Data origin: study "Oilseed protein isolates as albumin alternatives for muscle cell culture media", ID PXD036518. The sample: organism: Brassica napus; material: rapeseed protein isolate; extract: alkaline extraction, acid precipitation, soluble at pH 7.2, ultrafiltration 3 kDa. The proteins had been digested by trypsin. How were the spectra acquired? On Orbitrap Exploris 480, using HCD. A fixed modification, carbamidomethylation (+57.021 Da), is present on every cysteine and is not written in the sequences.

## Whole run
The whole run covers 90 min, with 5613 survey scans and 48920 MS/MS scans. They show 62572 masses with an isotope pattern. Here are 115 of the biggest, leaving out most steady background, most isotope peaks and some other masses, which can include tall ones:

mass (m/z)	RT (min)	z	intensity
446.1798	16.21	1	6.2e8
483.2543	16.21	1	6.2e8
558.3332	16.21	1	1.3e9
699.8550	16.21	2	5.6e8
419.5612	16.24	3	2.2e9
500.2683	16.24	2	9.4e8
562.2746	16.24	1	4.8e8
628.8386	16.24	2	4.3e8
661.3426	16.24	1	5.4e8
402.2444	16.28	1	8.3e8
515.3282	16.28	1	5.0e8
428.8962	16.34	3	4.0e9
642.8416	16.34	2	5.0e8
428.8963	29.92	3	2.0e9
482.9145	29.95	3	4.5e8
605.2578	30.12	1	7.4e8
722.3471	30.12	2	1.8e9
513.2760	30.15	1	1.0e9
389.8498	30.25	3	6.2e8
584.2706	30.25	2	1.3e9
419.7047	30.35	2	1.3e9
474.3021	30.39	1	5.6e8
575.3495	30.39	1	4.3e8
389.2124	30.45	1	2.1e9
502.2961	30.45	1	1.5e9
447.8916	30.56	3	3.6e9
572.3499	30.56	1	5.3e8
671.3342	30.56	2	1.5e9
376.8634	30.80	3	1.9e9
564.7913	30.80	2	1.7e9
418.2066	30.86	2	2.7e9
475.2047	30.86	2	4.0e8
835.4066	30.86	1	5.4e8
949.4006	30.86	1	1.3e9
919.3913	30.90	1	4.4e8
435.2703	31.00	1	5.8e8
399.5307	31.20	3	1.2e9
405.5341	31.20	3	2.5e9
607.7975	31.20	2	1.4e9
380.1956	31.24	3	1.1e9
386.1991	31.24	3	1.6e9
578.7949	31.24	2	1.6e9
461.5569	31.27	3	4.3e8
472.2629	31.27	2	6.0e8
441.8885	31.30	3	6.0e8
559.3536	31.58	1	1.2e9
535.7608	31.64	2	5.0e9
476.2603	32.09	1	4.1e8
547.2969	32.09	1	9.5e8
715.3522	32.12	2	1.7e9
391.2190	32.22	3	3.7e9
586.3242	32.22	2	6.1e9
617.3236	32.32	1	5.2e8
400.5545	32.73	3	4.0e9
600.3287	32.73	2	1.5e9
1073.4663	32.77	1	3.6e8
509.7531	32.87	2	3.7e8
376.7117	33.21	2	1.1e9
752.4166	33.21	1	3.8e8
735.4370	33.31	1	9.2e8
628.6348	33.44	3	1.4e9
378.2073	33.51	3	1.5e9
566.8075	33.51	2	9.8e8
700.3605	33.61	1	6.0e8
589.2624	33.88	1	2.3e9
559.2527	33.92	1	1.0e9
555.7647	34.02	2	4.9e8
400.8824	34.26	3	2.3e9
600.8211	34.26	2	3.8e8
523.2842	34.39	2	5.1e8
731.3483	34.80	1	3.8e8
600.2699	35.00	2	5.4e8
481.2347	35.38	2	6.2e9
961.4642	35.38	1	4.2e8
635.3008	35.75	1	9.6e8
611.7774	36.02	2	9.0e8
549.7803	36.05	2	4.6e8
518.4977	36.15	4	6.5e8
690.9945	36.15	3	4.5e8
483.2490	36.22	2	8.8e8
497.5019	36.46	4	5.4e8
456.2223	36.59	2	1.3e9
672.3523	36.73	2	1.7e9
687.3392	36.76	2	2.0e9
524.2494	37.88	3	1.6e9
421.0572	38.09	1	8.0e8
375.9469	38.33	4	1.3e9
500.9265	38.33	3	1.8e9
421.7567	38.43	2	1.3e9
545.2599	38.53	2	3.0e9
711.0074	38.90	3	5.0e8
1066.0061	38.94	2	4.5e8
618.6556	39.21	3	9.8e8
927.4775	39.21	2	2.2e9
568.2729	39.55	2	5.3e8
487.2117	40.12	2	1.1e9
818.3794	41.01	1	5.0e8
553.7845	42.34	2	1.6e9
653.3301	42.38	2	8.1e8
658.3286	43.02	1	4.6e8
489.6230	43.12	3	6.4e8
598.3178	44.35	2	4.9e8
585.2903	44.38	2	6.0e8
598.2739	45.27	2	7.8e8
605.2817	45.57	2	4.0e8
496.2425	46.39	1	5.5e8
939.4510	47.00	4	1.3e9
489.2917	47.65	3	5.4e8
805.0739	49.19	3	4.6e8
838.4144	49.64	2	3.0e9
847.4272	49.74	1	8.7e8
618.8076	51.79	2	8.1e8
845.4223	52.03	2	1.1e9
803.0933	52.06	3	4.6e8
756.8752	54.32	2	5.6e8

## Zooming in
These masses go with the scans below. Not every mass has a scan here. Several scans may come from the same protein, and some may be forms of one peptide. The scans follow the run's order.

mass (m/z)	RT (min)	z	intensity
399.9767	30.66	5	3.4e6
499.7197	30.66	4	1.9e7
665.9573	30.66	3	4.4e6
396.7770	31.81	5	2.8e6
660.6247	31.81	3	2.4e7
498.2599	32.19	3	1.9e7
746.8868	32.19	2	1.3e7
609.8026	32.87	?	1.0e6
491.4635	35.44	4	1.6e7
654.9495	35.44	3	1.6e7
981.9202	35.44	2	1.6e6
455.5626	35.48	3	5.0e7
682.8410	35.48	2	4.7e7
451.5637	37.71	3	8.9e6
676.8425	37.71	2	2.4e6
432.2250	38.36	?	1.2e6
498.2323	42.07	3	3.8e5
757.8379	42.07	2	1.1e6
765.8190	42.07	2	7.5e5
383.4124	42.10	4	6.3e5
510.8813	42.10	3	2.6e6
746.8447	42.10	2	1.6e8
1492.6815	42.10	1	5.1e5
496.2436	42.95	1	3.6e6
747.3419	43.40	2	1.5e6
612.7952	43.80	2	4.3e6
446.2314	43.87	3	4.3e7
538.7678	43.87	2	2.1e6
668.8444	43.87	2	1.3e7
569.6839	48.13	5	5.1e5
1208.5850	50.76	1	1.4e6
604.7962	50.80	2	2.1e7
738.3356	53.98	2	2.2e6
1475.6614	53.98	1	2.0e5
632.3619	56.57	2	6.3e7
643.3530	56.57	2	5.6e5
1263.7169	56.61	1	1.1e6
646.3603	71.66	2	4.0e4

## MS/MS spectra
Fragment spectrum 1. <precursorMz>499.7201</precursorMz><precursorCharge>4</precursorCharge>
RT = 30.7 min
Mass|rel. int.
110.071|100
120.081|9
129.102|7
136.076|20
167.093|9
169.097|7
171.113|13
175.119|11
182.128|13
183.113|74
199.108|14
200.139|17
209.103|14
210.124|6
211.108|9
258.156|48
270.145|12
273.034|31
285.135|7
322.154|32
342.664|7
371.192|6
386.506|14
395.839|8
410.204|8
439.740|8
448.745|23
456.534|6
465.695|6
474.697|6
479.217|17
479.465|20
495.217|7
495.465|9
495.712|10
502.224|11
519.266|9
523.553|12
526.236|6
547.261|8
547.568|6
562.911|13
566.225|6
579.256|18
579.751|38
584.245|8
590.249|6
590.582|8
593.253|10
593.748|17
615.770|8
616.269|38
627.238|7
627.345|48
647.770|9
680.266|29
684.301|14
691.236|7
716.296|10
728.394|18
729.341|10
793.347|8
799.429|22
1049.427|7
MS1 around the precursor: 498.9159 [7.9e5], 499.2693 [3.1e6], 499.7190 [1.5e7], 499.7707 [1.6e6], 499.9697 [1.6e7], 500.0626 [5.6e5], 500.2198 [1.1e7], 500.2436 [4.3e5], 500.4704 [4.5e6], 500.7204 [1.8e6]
Top candidate: QVEAHHFCGHINEDM[Oxidation]R - firm, 99%
Annotated peaks:
110.071	imm(H)
120.081	imm(F)
175.119	y(1)
200.139	a(2)
210.124	b(2)-H2O
211.108	b(2)-NH3
258.156	y(2)-CH4SO
322.154	y(2)
342.664	b(6)-H2O++
410.204	b(4)-H2O
495.217	precursor-H2O++++
495.465	precursor-NH3++++
495.712	precursor-NH3++++ M+1
502.224	y(4)-CH4SO
523.553	y(12)+++
547.261	b(5)-H2O
566.225	y(4)
590.249	y(14)+++
590.582	y(14)+++ M+1
593.253	b(10)-H2O++
593.748	b(10)-NH3++
615.770	y(10)-CH4SO++
616.269	y(5)-CH4SO
647.770	y(10)++
680.266	y(5)
684.301	y(11)-CH4SO++
716.296	y(11)++
793.347	y(6)
1049.427	b(9)-NH3

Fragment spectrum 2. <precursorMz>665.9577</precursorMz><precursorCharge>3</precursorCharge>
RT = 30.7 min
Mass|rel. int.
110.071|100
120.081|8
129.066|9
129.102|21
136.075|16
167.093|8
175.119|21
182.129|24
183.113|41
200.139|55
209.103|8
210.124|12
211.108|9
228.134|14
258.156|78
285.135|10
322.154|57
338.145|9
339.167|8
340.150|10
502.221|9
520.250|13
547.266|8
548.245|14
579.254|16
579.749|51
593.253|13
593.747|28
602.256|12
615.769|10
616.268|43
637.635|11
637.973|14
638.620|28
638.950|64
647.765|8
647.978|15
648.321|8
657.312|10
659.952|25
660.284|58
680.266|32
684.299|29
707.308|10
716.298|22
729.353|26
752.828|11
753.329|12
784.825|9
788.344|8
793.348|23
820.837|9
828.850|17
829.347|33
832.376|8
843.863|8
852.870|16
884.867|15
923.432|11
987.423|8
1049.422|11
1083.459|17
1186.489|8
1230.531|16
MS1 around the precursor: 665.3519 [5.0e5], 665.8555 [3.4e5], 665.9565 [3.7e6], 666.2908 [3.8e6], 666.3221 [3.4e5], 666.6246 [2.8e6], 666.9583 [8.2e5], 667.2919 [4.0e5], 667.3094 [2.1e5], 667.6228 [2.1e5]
The same neutral mass as scan 1, at another charge and at about the same time. Shared peaks include that scan's y(1), y(2), y(5), y(6), y(10)++ and y(11)++.
Top candidate: QVEAHHFCGHINEDM[Oxidation]R - firm, 99%
Annotated peaks:
110.071	imm(H)
120.081	imm(F)
175.119	y(1)
200.139	a(2)
209.103	internal-AH
210.124	b(2)-H2O
211.108	b(2)-NH3
228.134	b(2)
258.156	y(2)-CH4SO
285.135	internal-HF
322.154	y(2)
338.145	internal-EAH
339.167	b(3)-H2O
340.150	b(3)-NH3
547.266	b(5)-H2O
548.245	b(5)-NH3
593.253	b(10)-H2O++
593.747	b(10)-NH3++
602.256	b(10)++
615.769	y(10)-CH4SO++
616.268	y(5)-CH4SO
647.765	y(10)++
659.952	precursor-H2O+++
660.284	precursor-NH3+++
680.266	y(5)
684.299	y(11)-CH4SO++
707.308	b(12)-NH3++
716.298	y(11)++
729.353	y(6)-CH4SO
752.828	y(12)-CH4SO++
753.329	y(12)-CH4SO++ M+1
784.825	y(12)++
793.348	y(6)
828.850	b(14)-H2O++
829.347	b(14)-NH3++
832.376	b(7)-NH3
852.870	y(14)-CH4SO++
884.867	y(14)++
923.432	y(8)-CH4SO
987.423	y(8)
1049.422	b(9)-NH3
1083.459	y(9)-CH4SO
1186.489	b(10)-NH3
1230.531	y(10)-CH4SO

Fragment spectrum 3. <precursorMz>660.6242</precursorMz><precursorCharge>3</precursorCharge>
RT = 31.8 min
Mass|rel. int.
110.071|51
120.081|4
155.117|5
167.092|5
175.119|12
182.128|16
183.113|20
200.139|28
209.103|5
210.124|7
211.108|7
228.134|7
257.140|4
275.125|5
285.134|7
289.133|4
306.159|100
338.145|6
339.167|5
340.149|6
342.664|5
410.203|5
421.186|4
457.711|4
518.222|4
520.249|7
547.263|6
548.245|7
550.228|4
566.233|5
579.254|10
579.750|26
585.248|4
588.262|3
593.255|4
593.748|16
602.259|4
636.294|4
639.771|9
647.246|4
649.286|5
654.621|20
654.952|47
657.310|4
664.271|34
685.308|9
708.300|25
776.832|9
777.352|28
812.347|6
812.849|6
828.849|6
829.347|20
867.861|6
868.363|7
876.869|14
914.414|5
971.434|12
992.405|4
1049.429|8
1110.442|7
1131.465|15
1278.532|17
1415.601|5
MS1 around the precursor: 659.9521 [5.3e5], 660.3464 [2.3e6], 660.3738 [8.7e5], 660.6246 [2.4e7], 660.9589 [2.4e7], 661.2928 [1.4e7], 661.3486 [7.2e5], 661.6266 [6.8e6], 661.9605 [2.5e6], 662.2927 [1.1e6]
Relative to scan 2, the neutral mass is about 16.00 Da lighter. Shared peaks include scan 2's b(2), b(10)++ and y(1). Moved by the same mass, divided by the ion's charge: scan 2's y(2) to 306.159, y(5) to 664.271, y(6) to 777.352, y(8) to 971.434, y(10)++ to 639.771.
Top candidate: QVEAHHFCGHINEDMR - firm, 99%
Annotated peaks:
110.071	imm(H)
120.081	imm(F)
175.119	y(1)
200.139	a(2)
209.103	internal-AH
210.124	b(2)-H2O
211.108	b(2)-NH3
228.134	b(2)
257.140	internal-HF-CO
275.125	internal-HH
285.134	internal-HF
289.133	y(2)-NH3
306.159	y(2)
338.145	internal-EAH
339.167	b(3)-H2O
340.149	b(3)-NH3
342.664	b(6)-H2O++
410.203	b(4)-H2O
421.186	y(3)
457.711	y(7)++
547.263	b(5)-H2O
548.245	b(5)-NH3
550.228	y(4)
566.233	y(9)++
593.255	b(10)-H2O++
593.748	b(10)-NH3++
602.259	b(10)++
639.771	y(10)++
647.246	y(5)-NH3
654.621	precursor-H2O+++
654.952	precursor-NH3+++
664.271	y(5)
685.308	b(6)-NH3
708.300	y(11)++
776.832	y(12)++
777.352	y(6)
812.347	y(13)++
812.849	y(13)++ M+1
828.849	b(14)-H2O++
829.347	b(14)-NH3++
867.861	y(14)-H2O++
868.363	y(14)-NH3++
876.869	y(14)++
914.414	y(7)
971.434	y(8)
992.405	b(8)-NH3
1049.429	b(9)-NH3
1131.465	y(9)
1278.532	y(10)
1415.601	y(11)

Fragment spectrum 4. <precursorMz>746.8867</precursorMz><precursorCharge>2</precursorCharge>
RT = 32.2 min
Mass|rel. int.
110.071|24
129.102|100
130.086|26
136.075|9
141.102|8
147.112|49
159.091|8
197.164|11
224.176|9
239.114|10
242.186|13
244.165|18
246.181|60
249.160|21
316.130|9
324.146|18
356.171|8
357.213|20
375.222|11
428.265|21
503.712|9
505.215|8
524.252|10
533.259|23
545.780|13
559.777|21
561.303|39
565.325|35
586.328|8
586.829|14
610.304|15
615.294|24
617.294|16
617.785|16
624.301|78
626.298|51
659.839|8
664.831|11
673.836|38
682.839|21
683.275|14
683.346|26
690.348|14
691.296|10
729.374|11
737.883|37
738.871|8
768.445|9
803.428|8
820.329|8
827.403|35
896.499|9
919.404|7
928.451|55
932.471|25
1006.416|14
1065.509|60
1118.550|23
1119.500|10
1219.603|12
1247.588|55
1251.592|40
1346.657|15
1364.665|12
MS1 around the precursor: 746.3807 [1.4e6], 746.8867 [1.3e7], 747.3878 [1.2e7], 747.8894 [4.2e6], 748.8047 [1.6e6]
Top candidate: KLWHTHEWEVK - firm, 99%
Annotated peaks:
110.071	imm(H)
129.102	y(1)-H2O
130.086	y(1)-NH3
147.112	y(1)
159.091	imm(W)
224.176	b(2)-H2O
239.114	internal-HT
242.186	b(2)
246.181	y(2)
316.130	internal-EW
324.146	internal-WH
357.213	y(3)-H2O
375.222	y(3)
428.265	b(3)
505.215	internal-HTHE
524.252	y(8)-H2O++
533.259	y(8)++
559.777	b(8)++
561.303	y(4)
565.325	b(4)
615.294	b(9)-H2O++
617.294	y(9)-H2O++
617.785	y(9)-NH3++
624.301	b(9)++
626.298	y(9)++
664.831	b(10)-H2O++
673.836	b(10)++
682.839	y(10)++
683.346	y(10)++ M+1
690.348	y(5)
737.883	precursor-H2O++
803.428	b(6)
827.403	y(6)
928.451	y(7)
932.471	b(7)
1065.509	y(8)
1118.550	b(8)
1219.603	a(9)
1247.588	b(9)
1251.592	y(9)
1346.657	b(10)
1364.665	y(10)

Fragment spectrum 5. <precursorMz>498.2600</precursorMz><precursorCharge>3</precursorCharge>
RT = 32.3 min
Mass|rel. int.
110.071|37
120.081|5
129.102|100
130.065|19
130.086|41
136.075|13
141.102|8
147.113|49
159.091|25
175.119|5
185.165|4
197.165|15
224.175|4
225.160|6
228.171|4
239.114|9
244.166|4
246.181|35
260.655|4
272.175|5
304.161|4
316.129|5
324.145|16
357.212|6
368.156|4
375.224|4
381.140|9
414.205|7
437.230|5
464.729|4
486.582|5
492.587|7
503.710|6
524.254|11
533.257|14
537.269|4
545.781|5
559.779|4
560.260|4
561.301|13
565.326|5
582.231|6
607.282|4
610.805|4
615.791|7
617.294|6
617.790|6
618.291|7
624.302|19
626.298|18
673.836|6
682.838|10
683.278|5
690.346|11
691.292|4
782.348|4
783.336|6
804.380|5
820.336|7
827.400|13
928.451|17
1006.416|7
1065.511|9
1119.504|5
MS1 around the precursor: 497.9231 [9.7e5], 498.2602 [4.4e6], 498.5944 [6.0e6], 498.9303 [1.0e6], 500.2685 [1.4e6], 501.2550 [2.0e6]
The same neutral mass as scan 4, at another charge and at about the same time. Shared peaks include that scan's y(4), y(5), y(6), y(7), y(8), y(8)++, y(9)++ and y(10)++.
Top candidate: KLWHTHEWEVK - firm, 99%
Annotated peaks:
110.071	imm(H)
129.102	y(1)-H2O
130.086	y(1)-NH3
147.113	y(1)
159.091	imm(W)
224.175	b(2)-H2O
225.160	b(2)-NH3
228.171	y(2)-H2O
239.114	internal-HT
246.181	y(2)
316.129	internal-EW
324.145	internal-WH
357.212	y(3)-H2O
368.156	internal-THE
375.224	y(3)
414.205	y(6)++
437.230	internal-LWH
464.729	y(7)++
492.587	precursor-NH3+++
524.254	y(8)-H2O++
533.257	y(8)++
559.779	b(8)++
561.301	y(4)
565.326	b(4)
582.231	internal-HEWE
615.791	b(9)-NH3++
617.294	y(9)-H2O++
617.790	y(9)-NH3++
618.291	y(9)-NH3++ M+1
624.302	b(9)++
626.298	y(9)++
673.836	b(10)++
682.838	y(10)++
690.346	y(5)
827.400	y(6)
928.451	y(7)
1065.511	y(8)

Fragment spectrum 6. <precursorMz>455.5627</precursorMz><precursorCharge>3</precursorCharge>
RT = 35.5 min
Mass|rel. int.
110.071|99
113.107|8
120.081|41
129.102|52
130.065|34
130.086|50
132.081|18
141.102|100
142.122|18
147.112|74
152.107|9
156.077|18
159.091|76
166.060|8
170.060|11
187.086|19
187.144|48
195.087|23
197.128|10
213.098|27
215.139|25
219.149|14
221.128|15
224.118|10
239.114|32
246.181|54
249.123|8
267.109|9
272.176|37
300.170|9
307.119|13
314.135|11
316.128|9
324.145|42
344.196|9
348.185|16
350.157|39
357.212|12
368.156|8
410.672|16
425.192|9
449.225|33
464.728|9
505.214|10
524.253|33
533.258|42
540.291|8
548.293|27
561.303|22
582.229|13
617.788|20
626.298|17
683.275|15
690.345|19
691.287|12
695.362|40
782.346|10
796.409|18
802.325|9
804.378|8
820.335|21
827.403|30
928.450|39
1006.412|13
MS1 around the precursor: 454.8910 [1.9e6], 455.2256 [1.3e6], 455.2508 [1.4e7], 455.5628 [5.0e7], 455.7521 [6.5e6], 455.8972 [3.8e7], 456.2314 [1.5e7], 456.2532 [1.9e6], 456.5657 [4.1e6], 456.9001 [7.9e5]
Against scan 5, this peptide measures about 128.09 Da lighter. Recurring here: scan 5's y(2), y(4), y(5), y(6), y(7), y(7)++, y(8)++ and y(9)++.
Top candidate: LWHTHEWEVK - firm, 99%
Annotated peaks:
110.071	imm(H)
129.102	y(1)-H2O
130.086	y(1)-NH3
147.112	y(1)
159.091	imm(W)
239.114	internal-HT
246.181	y(2)
267.109	internal-HE
272.176	a(2)
300.170	b(2)
316.128	internal-EW
324.145	internal-WH
357.212	y(3)-H2O
368.156	internal-THE
425.192	internal-WHT
464.728	y(7)++
505.214	internal-HTHE
524.253	y(8)-H2O++
533.258	y(8)++
561.303	y(4)
582.229	internal-HEWE
617.788	y(9)-NH3++
626.298	y(9)++
690.345	y(5)
804.378	b(6)
827.403	y(6)
928.450	y(7)

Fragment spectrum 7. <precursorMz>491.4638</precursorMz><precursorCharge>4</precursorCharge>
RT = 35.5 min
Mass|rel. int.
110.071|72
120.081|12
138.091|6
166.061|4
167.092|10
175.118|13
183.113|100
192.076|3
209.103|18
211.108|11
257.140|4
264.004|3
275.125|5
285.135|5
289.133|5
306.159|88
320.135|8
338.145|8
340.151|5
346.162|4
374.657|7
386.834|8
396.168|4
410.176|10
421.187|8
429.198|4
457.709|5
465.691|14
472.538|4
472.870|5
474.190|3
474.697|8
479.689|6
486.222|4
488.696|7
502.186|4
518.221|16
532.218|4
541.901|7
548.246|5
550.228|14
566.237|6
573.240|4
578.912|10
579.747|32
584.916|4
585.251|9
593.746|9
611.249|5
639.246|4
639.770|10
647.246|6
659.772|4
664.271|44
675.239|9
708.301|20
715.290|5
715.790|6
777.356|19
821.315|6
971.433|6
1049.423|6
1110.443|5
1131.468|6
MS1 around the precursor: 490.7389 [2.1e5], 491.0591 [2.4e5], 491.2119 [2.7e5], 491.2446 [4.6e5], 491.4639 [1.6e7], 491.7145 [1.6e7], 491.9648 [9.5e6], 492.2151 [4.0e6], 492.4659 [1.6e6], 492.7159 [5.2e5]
Against scan 3, this peptide measures about 17.02 Da lighter. Recurring here: that scan's y(5), y(6), y(7)++, y(8), y(9), y(9)++, y(10)++ and y(11)++. Moved by the same mass, divided by the ion's charge: scan 3's b(2) to 211.108, b(10)++ to 593.746.
Top candidate: [Gln->pyro-Glu]-QVEAHHFCGHINEDMR - firm, 99%
Annotated peaks:
110.071	imm(H)
120.081	imm(F)
175.118	y(1)
183.113	a(2)
209.103	internal-AH
211.108	b(2)
257.140	internal-HF-CO
275.125	internal-HH
285.135	internal-HF
289.133	y(2)-NH3
306.159	y(2)
320.135	internal-EAH-H2O
338.145	internal-EAH
340.151	b(3)
346.162	internal-AHH
396.168	b(10)+++
421.187	y(3)
457.709	y(7)++
472.538	y(11)+++
472.870	y(11)+++ M+1
486.222	y(8)++
502.186	internal-HFCG
518.221	y(12)+++
532.218	y(4)-H2O
541.901	y(13)+++
548.246	b(5)
550.228	y(4)
566.237	y(9)++
584.916	y(14)+++
585.251	y(14)+++ M+1
593.746	b(10)++
639.770	y(10)++
647.246	y(5)-NH3
664.271	y(5)
708.301	y(11)++
777.356	y(6)
971.433	y(8)
1049.423	b(9)
1131.468	y(9)

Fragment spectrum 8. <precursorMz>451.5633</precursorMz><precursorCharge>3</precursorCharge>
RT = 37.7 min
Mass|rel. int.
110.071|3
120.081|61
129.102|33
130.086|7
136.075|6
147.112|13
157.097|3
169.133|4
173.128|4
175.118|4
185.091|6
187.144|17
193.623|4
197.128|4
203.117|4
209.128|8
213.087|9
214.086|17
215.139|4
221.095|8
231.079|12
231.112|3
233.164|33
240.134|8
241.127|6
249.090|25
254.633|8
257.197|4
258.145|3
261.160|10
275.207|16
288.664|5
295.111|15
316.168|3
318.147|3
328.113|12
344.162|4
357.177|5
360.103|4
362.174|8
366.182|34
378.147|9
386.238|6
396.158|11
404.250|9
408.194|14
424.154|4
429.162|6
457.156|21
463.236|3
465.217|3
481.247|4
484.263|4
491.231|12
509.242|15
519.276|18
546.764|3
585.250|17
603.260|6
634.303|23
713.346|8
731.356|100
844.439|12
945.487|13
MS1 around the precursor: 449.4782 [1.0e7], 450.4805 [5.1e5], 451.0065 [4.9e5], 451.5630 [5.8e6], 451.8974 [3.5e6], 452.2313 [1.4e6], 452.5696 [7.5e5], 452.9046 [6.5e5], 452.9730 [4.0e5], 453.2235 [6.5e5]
Top candidate: LFM[Oxidation]TLPDDEKK - firm, 99%
Annotated peaks:
120.081	imm(F)
129.102	y(1)-H2O
130.086	y(1)-NH3
147.112	y(1)
185.091	internal-PD-CO
187.144	internal-TL-CO
193.623	y(3)-H2O++
197.128	internal-TL-H2O
213.087	internal-PD
215.139	internal-TL
221.095	internal-M[Oxidation]T-CO
231.079	internal-M[Oxidation]T-H2O
233.164	a(2)
240.134	internal-EK-H2O
249.090	internal-M[Oxidation]T
257.197	y(2)-H2O
258.145	internal-EK
261.160	b(2)
275.207	y(2)
295.111	internal-FM[Oxidation]
328.113	internal-PDD
344.162	internal-M[Oxidation]TL-H2O
357.177	y(6)-H2O++
360.103	internal-DDE
362.174	internal-M[Oxidation]TL
366.182	y(6)++
378.147	internal-FM[Oxidation]T-H2O
386.238	y(3)-H2O
396.158	internal-FM[Oxidation]T
404.250	y(3)
408.194	b(3)
457.156	internal-PDDE
481.247	a(4)
491.231	b(4)-H2O
509.242	b(4)
519.276	y(4)
546.764	y(9)++
585.250	internal-PDDEK
634.303	y(5)
713.346	y(6)-H2O
731.356	y(6)
844.439	y(7)
945.487	y(8)

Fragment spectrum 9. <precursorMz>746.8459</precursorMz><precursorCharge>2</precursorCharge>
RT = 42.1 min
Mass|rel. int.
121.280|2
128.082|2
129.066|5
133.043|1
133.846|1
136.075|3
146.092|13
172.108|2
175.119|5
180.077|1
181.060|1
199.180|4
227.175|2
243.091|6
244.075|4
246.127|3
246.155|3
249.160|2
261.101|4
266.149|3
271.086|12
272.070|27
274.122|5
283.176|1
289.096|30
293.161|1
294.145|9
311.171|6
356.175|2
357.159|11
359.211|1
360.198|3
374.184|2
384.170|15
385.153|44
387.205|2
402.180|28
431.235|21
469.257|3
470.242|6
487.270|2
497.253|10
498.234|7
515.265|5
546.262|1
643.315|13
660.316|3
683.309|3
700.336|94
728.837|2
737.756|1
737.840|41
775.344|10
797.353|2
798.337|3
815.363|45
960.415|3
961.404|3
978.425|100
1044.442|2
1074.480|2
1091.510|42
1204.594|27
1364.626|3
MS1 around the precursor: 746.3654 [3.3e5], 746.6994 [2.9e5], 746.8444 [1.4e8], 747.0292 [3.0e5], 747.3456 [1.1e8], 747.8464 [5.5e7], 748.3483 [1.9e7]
Top candidate: QCLIYDGPDANAR - firm, 99%
Annotated peaks:
133.043	imm(C(cam))
136.075	imm(Y)
175.119	y(1)
199.180	internal-LI-CO
227.175	internal-LI
246.127	internal-CL-CO
246.155	y(2)
261.101	a(2)
271.086	b(2)-H2O
272.070	b(2)-NH3
274.122	internal-CL
289.096	b(2)
360.198	y(3)
374.184	a(3)
384.170	b(3)-H2O
385.153	b(3)-NH3
387.205	internal-CLI
402.180	b(3)
431.235	y(4)
487.270	a(4)
497.253	b(4)-H2O
498.234	b(4)-NH3
515.265	b(4)
546.262	y(5)
643.315	y(6)
660.316	b(5)-H2O
683.309	y(7)-NH3
700.336	y(7)
737.840	precursor-H2O++
775.344	b(6)-H2O
797.353	y(8)-H2O
798.337	y(8)-NH3
815.363	y(8)
960.415	y(9)-H2O
961.404	y(9)-NH3
978.425	y(9)
1044.442	b(9)-H2O
1074.480	y(10)-NH3
1091.510	y(10)
1204.594	y(11)
1364.626	y(12)

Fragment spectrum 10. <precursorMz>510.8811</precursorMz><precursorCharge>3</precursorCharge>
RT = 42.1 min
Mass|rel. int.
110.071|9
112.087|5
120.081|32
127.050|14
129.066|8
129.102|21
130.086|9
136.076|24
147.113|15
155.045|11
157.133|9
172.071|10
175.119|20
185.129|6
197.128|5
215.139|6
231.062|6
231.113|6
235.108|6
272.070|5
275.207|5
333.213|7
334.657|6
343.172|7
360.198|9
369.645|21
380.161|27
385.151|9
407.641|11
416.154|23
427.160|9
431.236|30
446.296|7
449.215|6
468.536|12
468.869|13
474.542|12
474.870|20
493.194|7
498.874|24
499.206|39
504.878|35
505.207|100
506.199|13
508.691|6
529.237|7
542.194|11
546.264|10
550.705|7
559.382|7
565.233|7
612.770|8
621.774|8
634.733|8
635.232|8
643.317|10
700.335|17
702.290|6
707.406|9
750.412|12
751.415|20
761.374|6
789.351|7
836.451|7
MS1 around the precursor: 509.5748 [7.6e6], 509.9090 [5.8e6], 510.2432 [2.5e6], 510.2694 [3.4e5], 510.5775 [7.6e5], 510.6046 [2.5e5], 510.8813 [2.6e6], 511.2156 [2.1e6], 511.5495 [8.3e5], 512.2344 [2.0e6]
Relative to scan 9, this peptide measures about 37.94 Da heavier. The peaks in common include scan 9's y(1), y(3), y(4), y(5), y(6) and y(7).
Top candidate: QCLIYDGPDANAR with a calcium ion in place of two protons (+37.947 Da); the site is not settled - good, 90%
Annotated peaks:
112.087	imm(R-NH3)
136.076	imm(Y)
175.119	y(1)
272.070	b(2)-NH3
343.172	y(3)-NH3
360.198	y(3)
385.151	b(3)-NH3
427.160	y(8)++
431.236	y(4)
504.878	precursor-H2O+++
505.207	precursor-NH3+++
508.691	y(9)++
529.237	y(5)-NH3
546.264	y(5)
565.233	y(10)++
612.770	y(11)-H2O++
621.774	y(11)++
643.317	y(6)
700.335	y(7)

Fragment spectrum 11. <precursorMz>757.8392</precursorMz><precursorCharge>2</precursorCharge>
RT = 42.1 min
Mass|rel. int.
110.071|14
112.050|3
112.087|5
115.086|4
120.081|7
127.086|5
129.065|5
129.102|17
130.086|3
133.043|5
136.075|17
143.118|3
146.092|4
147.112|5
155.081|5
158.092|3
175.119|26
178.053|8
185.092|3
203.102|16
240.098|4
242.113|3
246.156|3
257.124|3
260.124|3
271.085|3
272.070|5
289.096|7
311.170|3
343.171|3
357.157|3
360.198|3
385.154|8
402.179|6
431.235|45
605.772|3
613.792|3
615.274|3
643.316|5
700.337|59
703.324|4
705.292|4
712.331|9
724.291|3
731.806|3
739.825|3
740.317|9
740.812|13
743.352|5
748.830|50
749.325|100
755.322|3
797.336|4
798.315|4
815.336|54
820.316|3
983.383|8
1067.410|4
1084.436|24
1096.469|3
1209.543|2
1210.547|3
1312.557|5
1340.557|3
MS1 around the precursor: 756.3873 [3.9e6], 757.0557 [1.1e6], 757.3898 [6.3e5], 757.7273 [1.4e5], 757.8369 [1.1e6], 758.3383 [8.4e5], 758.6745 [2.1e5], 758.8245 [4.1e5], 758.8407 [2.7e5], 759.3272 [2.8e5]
Relative to scan 9, the neutral mass is about 21.99 Da heavier. Recurring here: scan 9's b(2), b(3), y(1), y(2), y(3), y(4), y(6) and y(7).
Top candidate: QCLIYDGPDANAR plus a sodium ion in place of a proton (+21.982 Da), site not determined - good, 90%
Annotated peaks:
112.087	imm(R-NH3)
127.086	internal-GP-CO
133.043	imm(C(cam))
136.075	imm(Y)
155.081	internal-GP
158.092	y(1)-NH3
175.119	y(1)
246.156	y(2)
257.124	internal-ANA
271.085	b(2)-H2O
272.070	b(2)-NH3
289.096	b(2)
343.171	y(3)-NH3
360.198	y(3)
385.154	b(3)-NH3
402.179	b(3)
431.235	y(4)
613.792	y(11)++
643.316	y(6)
700.337	y(7)
748.830	precursor-H2O++
749.325	precursor-NH3++
798.315	b(6)-NH3
815.336	b(6)
820.316	y(8)-NH3
983.383	y(9)-NH3
1067.410	b(9)-NH3
1084.436	b(9)
1096.469	y(10)-NH3
1209.543	y(11)-NH3
1210.547	y(11)-NH3 M+1
1312.557	a(12)
1340.557	b(12)

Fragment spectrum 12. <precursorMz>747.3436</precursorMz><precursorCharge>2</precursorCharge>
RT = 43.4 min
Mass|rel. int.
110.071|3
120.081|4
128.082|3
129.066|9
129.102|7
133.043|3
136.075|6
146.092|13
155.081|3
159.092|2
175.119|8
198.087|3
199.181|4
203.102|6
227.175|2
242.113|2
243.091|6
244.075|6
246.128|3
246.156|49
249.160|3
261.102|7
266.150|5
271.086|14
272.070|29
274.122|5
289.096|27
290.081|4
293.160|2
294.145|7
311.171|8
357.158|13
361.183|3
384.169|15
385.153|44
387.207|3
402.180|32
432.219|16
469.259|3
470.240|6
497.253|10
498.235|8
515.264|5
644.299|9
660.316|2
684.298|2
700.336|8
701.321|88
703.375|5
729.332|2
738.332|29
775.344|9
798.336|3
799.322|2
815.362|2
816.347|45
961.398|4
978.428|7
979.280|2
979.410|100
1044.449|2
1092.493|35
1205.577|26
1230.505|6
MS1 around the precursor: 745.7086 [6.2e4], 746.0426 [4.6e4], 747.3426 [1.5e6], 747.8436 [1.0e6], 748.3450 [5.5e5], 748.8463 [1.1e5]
Compared with scan 9, this peptide measures about 1.00 Da heavier. Shared peaks include that scan's b(2), b(3), b(4), y(1) and y(2). Moved by the same mass: scan 9's y(3) to 361.183, y(6) to 644.299, y(7) to 701.321, y(8) to 816.347, y(9) to 979.410.
Top candidate: QCLIYDGPDAN[Deamidated]AR - good, 90%
Annotated peaks:
133.043	imm(C(cam))
136.075	imm(Y)
155.081	internal-GP
175.119	y(1)
199.181	internal-LI-CO
227.175	internal-LI
246.128	internal-CL-CO
246.156	y(2)
261.102	a(2)
271.086	b(2)-H2O
272.070	b(2)-NH3
274.122	internal-CL
289.096	b(2)
361.183	y(3)
384.169	b(3)-H2O
385.153	b(3)-NH3
387.207	internal-CLI
402.180	b(3)
432.219	y(4)
497.253	b(4)-H2O
498.235	b(4)-NH3
515.264	b(4)
644.299	y(6)
660.316	b(5)-H2O
684.298	y(7)-NH3
701.321	y(7)
738.332	precursor-H2O++
775.344	b(6)-H2O
798.336	y(8)-H2O
799.322	y(8)-NH3
816.347	y(8)
961.398	y(9)-H2O
979.410	y(9)
1044.449	b(9)-H2O
1092.493	y(10)
1205.577	y(11)
1230.505	b(11)-H2O

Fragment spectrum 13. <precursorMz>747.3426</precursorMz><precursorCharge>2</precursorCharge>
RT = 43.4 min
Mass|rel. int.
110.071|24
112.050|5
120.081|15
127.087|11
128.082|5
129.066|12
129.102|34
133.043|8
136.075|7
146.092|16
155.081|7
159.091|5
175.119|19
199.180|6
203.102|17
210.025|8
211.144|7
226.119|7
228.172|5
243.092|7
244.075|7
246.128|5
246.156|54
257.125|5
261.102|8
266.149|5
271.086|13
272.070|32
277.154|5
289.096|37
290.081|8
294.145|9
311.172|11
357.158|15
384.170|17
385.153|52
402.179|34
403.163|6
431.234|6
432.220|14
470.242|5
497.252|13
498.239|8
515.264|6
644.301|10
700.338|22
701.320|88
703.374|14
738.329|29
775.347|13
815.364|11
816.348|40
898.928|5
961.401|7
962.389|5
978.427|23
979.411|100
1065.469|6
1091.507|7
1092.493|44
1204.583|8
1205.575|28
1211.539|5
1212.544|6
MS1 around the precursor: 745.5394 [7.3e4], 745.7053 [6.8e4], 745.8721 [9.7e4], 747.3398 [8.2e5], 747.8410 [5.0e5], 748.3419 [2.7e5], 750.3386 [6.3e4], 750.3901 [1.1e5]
Same precursor as scan 12 and at about the same time. Shared peaks include that scan's y(2), y(4), y(6), y(7), y(8), y(9), y(10) and y(11).
Top candidate: QCLIYDGPDAN[Deamidated]AR - firm, 98%
Annotated peaks:
127.087	internal-GP-CO
133.043	imm(C(cam))
136.075	imm(Y)
155.081	internal-GP
175.119	y(1)
246.156	y(2)
261.102	a(2)
271.086	b(2)-H2O
272.070	b(2)-NH3
277.154	internal-IY
289.096	b(2)
384.170	b(3)-H2O
385.153	b(3)-NH3
402.179	b(3)
432.220	y(4)
497.252	b(4)-H2O
498.239	b(4)-NH3
515.264	b(4)
644.301	y(6)
701.320	y(7)
738.329	precursor-H2O++
775.347	b(6)-H2O
816.348	y(8)
961.401	y(9)-H2O
962.389	y(9)-NH3
979.411	y(9)
1092.493	y(10)
1205.575	y(11)

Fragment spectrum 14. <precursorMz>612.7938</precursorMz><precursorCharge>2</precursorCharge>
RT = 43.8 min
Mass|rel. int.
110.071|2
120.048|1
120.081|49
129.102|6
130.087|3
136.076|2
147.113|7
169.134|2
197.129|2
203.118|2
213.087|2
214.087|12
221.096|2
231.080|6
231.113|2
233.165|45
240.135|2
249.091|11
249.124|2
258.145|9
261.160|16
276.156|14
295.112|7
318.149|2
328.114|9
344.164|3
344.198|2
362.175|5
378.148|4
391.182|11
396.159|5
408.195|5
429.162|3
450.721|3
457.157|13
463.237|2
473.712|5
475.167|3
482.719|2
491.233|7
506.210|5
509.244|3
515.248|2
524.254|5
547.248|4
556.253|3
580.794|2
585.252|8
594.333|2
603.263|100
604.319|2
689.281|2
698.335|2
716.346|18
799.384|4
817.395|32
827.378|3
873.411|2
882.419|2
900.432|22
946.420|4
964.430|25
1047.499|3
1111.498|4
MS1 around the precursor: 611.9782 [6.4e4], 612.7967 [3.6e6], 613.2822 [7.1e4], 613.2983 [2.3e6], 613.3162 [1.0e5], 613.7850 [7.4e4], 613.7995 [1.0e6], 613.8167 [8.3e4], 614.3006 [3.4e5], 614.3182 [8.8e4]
Compared with scan 8, the neutral mass is about 128.10 Da lighter. Recurring here: that scan's b(2), b(3), b(4) and y(1). Moved by the same mass: scan 8's y(3) to 276.156 (y(2) here), y(4) to 391.182 (y(3) here), y(5) to 506.210 (y(4) here), y(6) to 603.263 (y(5) here), y(7) to 716.346 (y(6) here).
Top candidate: LFM[Oxidation]TLPDDEK - firm, 99%
Annotated peaks:
120.081	imm(F)
129.102	y(1)-H2O
130.087	y(1)-NH3
147.113	y(1)
213.087	internal-PD
221.096	internal-M[Oxidation]T-CO
231.080	internal-M[Oxidation]T-H2O
233.165	a(2)
249.091	internal-M[Oxidation]T
258.145	y(2)-H2O
261.160	b(2)
276.156	y(2)
295.112	internal-FM[Oxidation]
328.114	internal-PDD
344.164	internal-M[Oxidation]TL-H2O
344.198	b(3)-CH4SO
362.175	internal-M[Oxidation]TL
378.148	internal-FM[Oxidation]T-H2O
391.182	y(3)
396.159	internal-FM[Oxidation]T
408.195	b(3)
450.721	y(8)-CH4SO++
457.157	internal-PDDE
473.712	y(8)-H2O++
482.719	y(8)++
491.233	b(4)-H2O
506.210	y(4)
509.244	b(4)
524.254	y(9)-CH4SO++
547.248	y(9)-H2O++
556.253	y(9)++
580.794	precursor-CH4SO++
585.252	y(5)-H2O
603.263	y(5)
604.319	b(5)-H2O
698.335	y(6)-H2O
716.346	y(6)
799.384	y(7)-H2O
817.395	y(7)
900.432	y(8)-CH4SO
946.420	y(8)-H2O
964.430	y(8)
1047.499	y(9)-CH4SO
1111.498	y(9)

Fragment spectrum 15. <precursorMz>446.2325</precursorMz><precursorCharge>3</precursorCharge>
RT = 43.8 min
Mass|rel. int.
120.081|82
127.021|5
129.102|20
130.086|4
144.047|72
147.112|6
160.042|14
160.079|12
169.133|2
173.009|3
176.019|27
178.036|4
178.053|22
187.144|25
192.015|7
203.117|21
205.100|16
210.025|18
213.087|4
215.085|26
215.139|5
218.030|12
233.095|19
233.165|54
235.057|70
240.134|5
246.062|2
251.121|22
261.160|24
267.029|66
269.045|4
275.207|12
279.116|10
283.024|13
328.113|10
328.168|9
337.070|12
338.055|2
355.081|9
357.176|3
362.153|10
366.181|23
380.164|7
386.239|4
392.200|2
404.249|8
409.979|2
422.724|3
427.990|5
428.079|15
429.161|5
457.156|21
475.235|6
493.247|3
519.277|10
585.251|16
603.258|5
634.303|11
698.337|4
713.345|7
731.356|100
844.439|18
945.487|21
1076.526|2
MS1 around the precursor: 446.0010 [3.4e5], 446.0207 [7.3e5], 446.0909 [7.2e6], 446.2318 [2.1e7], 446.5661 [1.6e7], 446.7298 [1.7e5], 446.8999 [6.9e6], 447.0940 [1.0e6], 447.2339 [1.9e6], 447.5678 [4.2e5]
Compared with scan 8, this peptide measures about 15.99 Da lighter. Recurring here: scan 8's y(2), y(3), y(4), y(5), y(6), y(6)++, y(7) and y(8). Shifted by that mass: that scan's b(3) to 392.200, b(4) to 493.247.
Top candidate: LFMTLPDDEKK - firm, 99%
Annotated peaks:
120.081	imm(F)
129.102	y(1)-H2O
130.086	y(1)-NH3
147.112	y(1)
233.165	a(2)
261.160	b(2)
275.207	y(2)
328.113	internal-PDD
357.176	y(6)-H2O++
362.153	internal-FMT-H2O
366.181	y(6)++
380.164	internal-FMT
386.239	y(3)-H2O
392.200	b(3)
404.249	y(3)
422.724	y(7)++
457.156	internal-PDDE
475.235	b(4)-H2O
493.247	b(4)
519.277	y(4)
585.251	internal-PDDEK
634.303	y(5)
713.345	y(6)-H2O
731.356	y(6)
844.439	y(7)
945.487	y(8)
1076.526	y(9)

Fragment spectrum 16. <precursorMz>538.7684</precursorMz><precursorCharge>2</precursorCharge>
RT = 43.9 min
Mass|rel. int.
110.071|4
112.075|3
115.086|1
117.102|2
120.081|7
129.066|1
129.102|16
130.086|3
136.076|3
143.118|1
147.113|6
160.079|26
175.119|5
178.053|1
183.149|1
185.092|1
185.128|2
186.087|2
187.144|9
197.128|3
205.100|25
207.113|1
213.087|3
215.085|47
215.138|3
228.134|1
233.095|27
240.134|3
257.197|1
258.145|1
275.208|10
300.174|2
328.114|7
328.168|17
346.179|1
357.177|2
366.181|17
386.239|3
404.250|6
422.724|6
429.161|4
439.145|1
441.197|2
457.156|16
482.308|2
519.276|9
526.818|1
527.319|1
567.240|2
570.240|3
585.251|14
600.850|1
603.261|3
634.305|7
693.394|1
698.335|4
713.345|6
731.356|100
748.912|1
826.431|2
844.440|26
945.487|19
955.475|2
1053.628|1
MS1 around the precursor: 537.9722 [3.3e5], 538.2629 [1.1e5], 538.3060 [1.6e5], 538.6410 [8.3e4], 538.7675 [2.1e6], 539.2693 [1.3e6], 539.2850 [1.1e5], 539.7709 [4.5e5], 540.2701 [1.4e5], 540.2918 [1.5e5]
Compared with scan 15, the neutral mass is about 260.15 Da lighter. The two peak together, so the shorter may have broken off the longer in the ion source. Shared peaks include scan 15's y(3), y(4), y(5), y(6), y(6)++, y(7), y(7)++ and y(8). Shifted by that mass: that scan's b(4) to 233.095 (b(2) here).
Top candidate: MTLPDDEKK - firm, 99%
Annotated peaks:
129.102	y(1)-H2O
130.086	y(1)-NH3
147.113	y(1)
185.092	internal-PD-CO
187.144	internal-TL-CO
197.128	internal-TL-H2O
205.100	a(2)
213.087	internal-PD
215.085	b(2)-H2O
215.138	internal-TL
233.095	b(2)
240.134	internal-EK-H2O
257.197	y(2)-H2O
258.145	internal-EK
275.208	y(2)
328.114	internal-PDD
328.168	b(3)-H2O
346.179	b(3)
357.177	y(6)-H2O++
366.181	y(6)++
386.239	y(3)-H2O
404.250	y(3)
422.724	y(7)++
441.197	internal-LPDD
457.156	internal-PDDE
519.276	y(4)
585.251	internal-PDDEK
634.305	y(5)
713.345	y(6)-H2O
731.356	y(6)
826.431	y(7)-H2O
844.440	y(7)
945.487	y(8)

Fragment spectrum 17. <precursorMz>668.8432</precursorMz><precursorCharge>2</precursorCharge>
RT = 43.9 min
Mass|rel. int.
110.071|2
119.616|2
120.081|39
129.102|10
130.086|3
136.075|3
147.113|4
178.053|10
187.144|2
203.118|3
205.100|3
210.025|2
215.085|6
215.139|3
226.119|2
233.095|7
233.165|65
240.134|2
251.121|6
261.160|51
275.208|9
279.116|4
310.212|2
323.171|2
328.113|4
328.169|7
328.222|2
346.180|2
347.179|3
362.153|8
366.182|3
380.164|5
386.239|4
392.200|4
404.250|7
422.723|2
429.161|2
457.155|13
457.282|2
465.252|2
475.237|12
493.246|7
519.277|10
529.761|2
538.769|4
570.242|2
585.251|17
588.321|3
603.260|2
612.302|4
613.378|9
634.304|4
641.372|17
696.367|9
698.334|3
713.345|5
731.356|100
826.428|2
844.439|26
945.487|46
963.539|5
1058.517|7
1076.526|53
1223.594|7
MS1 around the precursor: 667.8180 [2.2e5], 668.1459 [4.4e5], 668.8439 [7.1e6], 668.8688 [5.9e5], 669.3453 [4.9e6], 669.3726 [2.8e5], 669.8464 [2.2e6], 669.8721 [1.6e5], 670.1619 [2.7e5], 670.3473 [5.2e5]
The same neutral mass as scan 15, in a different charge state and at about the same time. Recurring here: scan 15's y(4), y(5), y(6), y(6)++, y(7), y(7)++, y(8) and y(9).
Top candidate: LFMTLPDDEKK - firm, 99%
Annotated peaks:
120.081	imm(F)
129.102	y(1)-H2O
130.086	y(1)-NH3
147.113	y(1)
187.144	internal-TL-CO
205.100	internal-MT-CO
215.085	internal-MT-H2O
215.139	internal-TL
233.095	internal-MT
233.165	a(2)
251.121	internal-FM-CO
261.160	b(2)
275.208	y(2)
279.116	internal-FM
328.113	internal-PDD
328.169	internal-MTL-H2O
346.180	internal-MTL
362.153	internal-FMT-H2O
366.182	y(6)++
380.164	internal-FMT
386.239	y(3)-H2O
392.200	b(3)
404.250	y(3)
422.723	y(7)++
457.155	internal-PDDE
465.252	a(4)
475.237	b(4)-H2O
493.246	b(4)
519.277	y(4)
529.761	y(9)-H2O++
538.769	y(9)++
585.251	internal-PDDEK
588.321	b(5)-H2O
612.302	y(10)++
634.304	y(5)
713.345	y(6)-H2O
731.356	y(6)
826.428	y(7)-H2O
844.439	y(7)
945.487	y(8)
1058.517	y(9)-H2O
1076.526	y(9)
1223.594	y(10)

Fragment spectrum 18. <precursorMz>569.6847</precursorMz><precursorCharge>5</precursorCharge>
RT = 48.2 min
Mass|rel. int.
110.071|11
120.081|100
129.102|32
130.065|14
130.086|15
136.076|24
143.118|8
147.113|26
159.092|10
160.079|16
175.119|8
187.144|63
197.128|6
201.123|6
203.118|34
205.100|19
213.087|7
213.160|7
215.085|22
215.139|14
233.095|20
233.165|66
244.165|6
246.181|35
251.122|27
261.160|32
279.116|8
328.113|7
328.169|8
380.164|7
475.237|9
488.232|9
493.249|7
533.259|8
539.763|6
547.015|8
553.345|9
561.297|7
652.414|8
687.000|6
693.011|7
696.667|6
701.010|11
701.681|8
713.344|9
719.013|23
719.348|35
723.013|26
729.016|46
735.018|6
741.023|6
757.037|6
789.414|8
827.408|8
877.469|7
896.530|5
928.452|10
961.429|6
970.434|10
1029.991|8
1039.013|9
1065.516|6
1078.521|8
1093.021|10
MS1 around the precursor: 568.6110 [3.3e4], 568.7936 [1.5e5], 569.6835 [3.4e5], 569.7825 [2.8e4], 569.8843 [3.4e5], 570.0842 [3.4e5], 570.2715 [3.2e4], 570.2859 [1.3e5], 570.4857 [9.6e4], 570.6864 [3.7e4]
Top candidate: no peptide assigned

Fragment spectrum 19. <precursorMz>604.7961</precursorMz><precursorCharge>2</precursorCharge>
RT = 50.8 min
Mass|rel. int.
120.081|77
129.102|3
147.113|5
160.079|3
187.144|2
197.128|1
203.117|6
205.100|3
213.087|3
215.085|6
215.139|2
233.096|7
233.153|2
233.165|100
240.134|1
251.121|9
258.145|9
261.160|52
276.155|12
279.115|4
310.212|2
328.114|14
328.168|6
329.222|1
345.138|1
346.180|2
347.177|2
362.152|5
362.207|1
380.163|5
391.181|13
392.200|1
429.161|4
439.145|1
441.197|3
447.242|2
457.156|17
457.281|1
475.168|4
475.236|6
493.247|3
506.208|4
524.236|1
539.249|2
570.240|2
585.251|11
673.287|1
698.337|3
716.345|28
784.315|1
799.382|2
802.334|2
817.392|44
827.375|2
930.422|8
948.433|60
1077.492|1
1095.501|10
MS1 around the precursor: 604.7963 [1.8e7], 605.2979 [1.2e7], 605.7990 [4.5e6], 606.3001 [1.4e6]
Against scan 14, this peptide measures about 16.00 Da lighter. Recurring here: that scan's b(2), y(1), y(2), y(3), y(4), y(6) and y(7). Shifted by that mass: that scan's b(3) to 392.200, b(4) to 493.247, y(8) to 948.433, y(9) to 1095.501.
Top candidate: LFMTLPDDEK - firm, 99%
Annotated peaks:
120.081	imm(F)
129.102	y(1)-H2O
147.113	y(1)
187.144	internal-TL-CO
197.128	internal-TL-H2O
205.100	internal-MT-CO
213.087	internal-PD
215.085	internal-MT-H2O
215.139	internal-TL
233.096	internal-MT
233.165	a(2)
251.121	internal-FM-CO
258.145	y(2)-H2O
261.160	b(2)
276.155	y(2)
279.115	internal-FM
328.114	internal-PDD
328.168	internal-MTL-H2O
346.180	internal-MTL
362.152	internal-FMT-H2O
380.163	internal-FMT
391.181	y(3)
392.200	b(3)
441.197	internal-LPDD
457.156	internal-PDDE
475.236	b(4)-H2O
493.247	b(4)
506.208	y(4)
539.249	y(9)-H2O++
585.251	y(5)-H2O
698.337	y(6)-H2O
716.345	y(6)
799.382	y(7)-H2O
817.392	y(7)
930.422	y(8)-H2O
948.433	y(8)
1077.492	y(9)-H2O
1095.501	y(9)

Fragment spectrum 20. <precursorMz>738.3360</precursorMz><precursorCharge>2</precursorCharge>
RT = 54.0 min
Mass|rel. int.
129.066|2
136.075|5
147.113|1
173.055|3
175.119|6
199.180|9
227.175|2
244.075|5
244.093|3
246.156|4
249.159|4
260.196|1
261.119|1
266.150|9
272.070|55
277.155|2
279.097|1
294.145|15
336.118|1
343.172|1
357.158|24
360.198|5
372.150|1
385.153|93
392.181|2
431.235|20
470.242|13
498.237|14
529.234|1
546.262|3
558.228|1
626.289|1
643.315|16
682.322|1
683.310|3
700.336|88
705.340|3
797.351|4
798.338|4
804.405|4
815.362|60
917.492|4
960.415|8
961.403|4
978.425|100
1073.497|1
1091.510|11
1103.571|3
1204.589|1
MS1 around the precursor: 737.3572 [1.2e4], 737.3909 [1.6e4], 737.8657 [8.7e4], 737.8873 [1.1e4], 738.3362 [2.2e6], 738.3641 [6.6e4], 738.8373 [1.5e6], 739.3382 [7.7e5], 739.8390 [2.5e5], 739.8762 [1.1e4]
Against scan 9, the neutral mass is about 17.02 Da lighter. Recurring here: scan 9's y(4), y(5), y(6), y(7), y(8), y(9), y(10) and y(11). Shifted by that mass: scan 9's b(2) to 272.070, b(3) to 385.153, b(4) to 498.237.
Top candidate: [Gln->pyro-Glu]-QCLIYDGPDANAR - firm, 99%
Annotated peaks:
136.075	imm(Y)
175.119	y(1)
199.180	internal-LI-CO
227.175	internal-LI
244.075	a(2)
246.156	y(2)
249.159	internal-IY-CO
272.070	b(2)
277.155	internal-IY
279.097	internal-YD
336.118	internal-YDG
343.172	y(3)-NH3
357.158	a(3)
360.198	y(3)
385.153	b(3)
392.181	internal-IYD
431.235	y(4)
470.242	a(4)
498.237	b(4)
529.234	y(5)-NH3
546.262	y(5)
626.289	y(6)-NH3
643.315	y(6)
682.322	y(7)-H2O
683.310	y(7)-NH3
700.336	y(7)
797.351	y(8)-H2O
798.338	y(8)-NH3
815.362	y(8)
960.415	y(9)-H2O
961.403	y(9)-NH3
978.425	y(9)
1073.497	y(10)-H2O
1091.510	y(10)
1204.589	y(11)
Likely co-fragmented peptide: DGAQWLVDNTDIK, 2+, precursor 737.87. Ions: y(1) 147.113, b(2) 173.055, b(3) 244.093, y(2) 260.196, b(4) 372.150, b(5) 558.228, y(6) 705.340, y(7) 804.405, y(8) 917.492, y(9) 1103.571

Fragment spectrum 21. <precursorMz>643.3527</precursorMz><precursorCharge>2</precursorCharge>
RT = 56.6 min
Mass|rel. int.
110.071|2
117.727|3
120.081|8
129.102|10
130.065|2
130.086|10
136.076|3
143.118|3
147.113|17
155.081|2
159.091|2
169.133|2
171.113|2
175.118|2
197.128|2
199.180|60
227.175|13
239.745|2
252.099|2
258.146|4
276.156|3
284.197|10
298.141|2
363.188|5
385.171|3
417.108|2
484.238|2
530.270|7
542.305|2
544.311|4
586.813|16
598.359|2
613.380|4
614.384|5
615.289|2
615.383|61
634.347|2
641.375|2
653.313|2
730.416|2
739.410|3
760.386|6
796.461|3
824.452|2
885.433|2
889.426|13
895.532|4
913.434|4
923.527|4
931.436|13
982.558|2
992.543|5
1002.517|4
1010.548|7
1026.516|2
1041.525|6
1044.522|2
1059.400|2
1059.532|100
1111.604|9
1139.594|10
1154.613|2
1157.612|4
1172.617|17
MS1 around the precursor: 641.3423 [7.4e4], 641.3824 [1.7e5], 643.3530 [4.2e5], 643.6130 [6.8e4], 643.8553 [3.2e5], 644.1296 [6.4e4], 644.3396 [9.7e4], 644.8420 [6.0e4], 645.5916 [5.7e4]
Top candidate: LIGLEYIVSEK with a sodium ion in place of a proton (+21.982 Da); the site is not settled - good, 90%
Annotated peaks:
129.102	y(1)-H2O
130.086	y(1)-NH3
136.076	imm(Y)
143.118	internal-IG-CO
147.113	y(1)
171.113	internal-IG
199.180	a(2)
227.175	b(2)
258.146	y(2)-H2O
276.156	y(2)
284.197	b(3)
363.188	y(3)
530.270	y(9)++
586.813	y(10)++
634.347	precursor-H2O++
796.461	a(7)
824.452	b(7)
889.426	y(7)
923.527	b(8)
982.558	a(9)
992.543	b(9)-H2O
1002.517	y(8)
1010.548	b(9)
1041.525	y(9)-H2O
1059.532	y(9)
1111.604	a(10)
1139.594	b(10)
1154.613	y(10)-H2O
1172.617	y(10)

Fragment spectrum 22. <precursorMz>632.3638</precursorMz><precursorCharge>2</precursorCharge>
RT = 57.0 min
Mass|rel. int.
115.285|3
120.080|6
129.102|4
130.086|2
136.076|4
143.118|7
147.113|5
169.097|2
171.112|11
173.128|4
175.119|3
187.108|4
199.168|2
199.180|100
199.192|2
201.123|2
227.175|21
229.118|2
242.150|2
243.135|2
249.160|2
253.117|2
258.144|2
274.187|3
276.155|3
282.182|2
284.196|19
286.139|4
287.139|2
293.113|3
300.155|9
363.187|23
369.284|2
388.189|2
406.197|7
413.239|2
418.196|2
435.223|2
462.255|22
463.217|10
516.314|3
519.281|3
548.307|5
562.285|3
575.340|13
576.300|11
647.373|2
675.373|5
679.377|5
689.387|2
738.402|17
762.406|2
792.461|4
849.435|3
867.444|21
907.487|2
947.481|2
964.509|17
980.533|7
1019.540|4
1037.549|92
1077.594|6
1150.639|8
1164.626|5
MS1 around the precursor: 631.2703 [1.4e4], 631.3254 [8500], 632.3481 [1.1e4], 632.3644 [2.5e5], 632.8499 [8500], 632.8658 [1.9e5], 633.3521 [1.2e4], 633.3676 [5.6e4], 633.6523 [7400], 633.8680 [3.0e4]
Against scan 21, this peptide measures about 21.98 Da lighter. Shared peaks include scan 21's b(2), b(3), y(1), y(2) and y(3). Moved by the same mass, divided by the ion's charge: scan 21's y(7) to 867.444, y(8) to 980.533, y(9) to 1037.549, y(9)++ to 519.281, y(10) to 1150.639.
Top candidate: LIGLEYIVSEK - good, 95%
Annotated peaks:
129.102	y(1)-H2O
130.086	y(1)-NH3
136.076	imm(Y)
143.118	internal-IG-CO
147.113	y(1)
169.097	internal-VS-H2O
171.112	internal-IG
187.108	internal-VS
199.180	a(2)
227.175	b(2)
243.135	internal-LE
258.144	y(2)-H2O
276.155	y(2)
284.196	b(3)
293.113	internal-EY
300.155	internal-GLE
363.187	y(3)
388.189	internal-LEY-H2O
406.197	internal-LEY
413.239	internal-IGLE
462.255	y(4)
463.217	internal-GLEY
519.281	y(9)++
575.340	y(5)
689.387	b(6)
738.402	y(6)
849.435	y(7)-H2O
867.444	y(7)
980.533	y(8)
1019.540	y(9)-H2O
1037.549	y(9)
1150.639	y(10)

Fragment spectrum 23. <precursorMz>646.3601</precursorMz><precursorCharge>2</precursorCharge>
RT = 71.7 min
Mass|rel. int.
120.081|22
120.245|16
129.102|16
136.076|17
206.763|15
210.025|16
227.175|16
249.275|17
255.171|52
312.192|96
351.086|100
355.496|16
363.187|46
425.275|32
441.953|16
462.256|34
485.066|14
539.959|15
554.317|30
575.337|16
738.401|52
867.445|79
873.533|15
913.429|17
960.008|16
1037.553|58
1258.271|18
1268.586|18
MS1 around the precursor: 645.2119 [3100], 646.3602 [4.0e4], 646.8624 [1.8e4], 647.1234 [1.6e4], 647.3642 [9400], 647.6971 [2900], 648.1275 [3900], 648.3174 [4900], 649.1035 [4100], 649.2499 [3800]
Relative to scan 22, this peptide measures about 27.99 Da heavier. Shared peaks include that scan's y(3), y(4), y(5), y(6), y(7) and y(9). Moved by the same mass: that scan's b(2) to 255.171, b(3) to 312.192.
Top candidate: [Formyl]-LIGLEYIVSEK - good, 90%
Annotated peaks:
129.102	y(1)-H2O
136.076	imm(Y)
227.175	a(2)
255.171	b(2)
312.192	b(3)
363.187	y(3)
425.275	b(4)
462.256	y(4)
554.317	b(5)
575.337	y(5)
738.401	y(6)
867.445	y(7)
1037.553	y(9)

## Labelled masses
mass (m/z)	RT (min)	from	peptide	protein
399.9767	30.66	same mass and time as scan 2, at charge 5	QVEAHHFCGHINEDM[Oxidation]R	BnaC05g03600D protein (A0A078FAS4)
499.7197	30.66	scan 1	QVEAHHFCGHINEDM[Oxidation]R	BnaC05g03600D protein (A0A078FAS4)
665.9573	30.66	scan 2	QVEAHHFCGHINEDM[Oxidation]R	BnaC05g03600D protein (A0A078FAS4)
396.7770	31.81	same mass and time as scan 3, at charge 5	QVEAHHFCGHINEDMR	BnaC05g03600D protein (A0A078FAS4)
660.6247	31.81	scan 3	QVEAHHFCGHINEDMR	BnaC05g03600D protein (A0A078FAS4)
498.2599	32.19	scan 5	KLWHTHEWEVK	BnaC05g03600D protein (A0A078FAS4)
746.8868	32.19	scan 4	KLWHTHEWEVK	BnaC05g03600D protein (A0A078FAS4)
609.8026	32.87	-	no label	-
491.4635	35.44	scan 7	[Gln->pyro-Glu]-QVEAHHFCGHINEDMR	BnaC05g03600D protein (A0A078FAS4)
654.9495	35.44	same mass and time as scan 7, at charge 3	[Gln->pyro-Glu]-QVEAHHFCGHINEDMR	BnaC05g03600D protein (A0A078FAS4)
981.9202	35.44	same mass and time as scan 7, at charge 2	[Gln->pyro-Glu]-QVEAHHFCGHINEDMR	BnaC05g03600D protein (A0A078FAS4)
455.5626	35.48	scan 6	LWHTHEWEVK	BnaC05g03600D protein (A0A078FAS4)
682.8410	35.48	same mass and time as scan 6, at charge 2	LWHTHEWEVK	BnaC05g03600D protein (A0A078FAS4)
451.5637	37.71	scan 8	LFM[Oxidation]TLPDDEKK	BnaC05g03600D protein (A0A078FAS4)
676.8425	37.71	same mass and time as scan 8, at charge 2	LFM[Oxidation]TLPDDEKK	BnaC05g03600D protein (A0A078FAS4)
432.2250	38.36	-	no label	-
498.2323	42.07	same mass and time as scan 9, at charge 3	QCLIYDGPDANAR	BnaC05g03600D protein (A0A078FAS4)
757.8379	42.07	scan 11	QCLIYDGPDANAR + a sodium ion in place of a proton (+21.982 Da) (site open)	BnaC05g03600D protein (A0A078FAS4)
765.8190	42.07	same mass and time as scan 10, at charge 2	QCLIYDGPDANAR, carrying a calcium ion in place of two protons (+37.947 Da) at an undetermined site	BnaC05g03600D protein (A0A078FAS4)
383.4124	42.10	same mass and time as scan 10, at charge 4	QCLIYDGPDANAR with a calcium ion in place of two protons (+37.947 Da) (unlocalised)	BnaC05g03600D protein (A0A078FAS4)
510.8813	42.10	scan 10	QCLIYDGPDANAR and a calcium ion in place of two protons (+37.947 Da), position not fixed by the fragments	BnaC05g03600D protein (A0A078FAS4)
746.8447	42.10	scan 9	QCLIYDGPDANAR	BnaC05g03600D protein (A0A078FAS4)
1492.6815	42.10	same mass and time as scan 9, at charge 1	QCLIYDGPDANAR	BnaC05g03600D protein (A0A078FAS4)
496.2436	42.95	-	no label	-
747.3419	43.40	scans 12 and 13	QCLIYDGPDAN[Deamidated]AR	BnaC05g03600D protein (A0A078FAS4)
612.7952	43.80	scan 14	LFM[Oxidation]TLPDDEK	BnaC05g03600D protein (A0A078FAS4)
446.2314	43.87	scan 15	LFMTLPDDEKK	BnaC05g03600D protein (A0A078FAS4)
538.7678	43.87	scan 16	MTLPDDEKK	BnaC05g03600D protein (A0A078FAS4)
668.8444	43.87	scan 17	LFMTLPDDEKK	BnaC05g03600D protein (A0A078FAS4)
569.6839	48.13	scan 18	no label	-
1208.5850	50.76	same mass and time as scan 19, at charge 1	LFMTLPDDEK	BnaC05g03600D protein (A0A078FAS4)
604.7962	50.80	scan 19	LFMTLPDDEK	BnaC05g03600D protein (A0A078FAS4)
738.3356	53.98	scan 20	[Gln->pyro-Glu]-QCLIYDGPDANAR	BnaC05g03600D protein (A0A078FAS4)
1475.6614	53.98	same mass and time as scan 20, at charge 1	[Gln->pyro-Glu]-QCLIYDGPDANAR	BnaC05g03600D protein (A0A078FAS4)
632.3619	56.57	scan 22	LIGLEYIVSEK	BnaC05g03600D protein (A0A078FAS4)
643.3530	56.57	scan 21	LIGLEYIVSEK and a sodium ion in place of a proton (+21.982 Da), position not fixed by the fragments	BnaC05g03600D protein (A0A078FAS4)
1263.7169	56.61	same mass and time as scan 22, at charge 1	LIGLEYIVSEK	BnaC05g03600D protein (A0A078FAS4)
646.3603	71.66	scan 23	[Formyl]-LIGLEYIVSEK	BnaC05g03600D protein (A0A078FAS4)

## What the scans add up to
- Scans 1, 2, 3, 4, 5, 6, 7, 8, 9, 10, 11, 12, 13, 14, 15, 16, 17, 19, 20, 21, 22 and 23: 8 peptides of BnaC05g03600D protein (BnaC05g03600D, A0A078FAS4). These scans cover residues 60-120 of its 241 residues.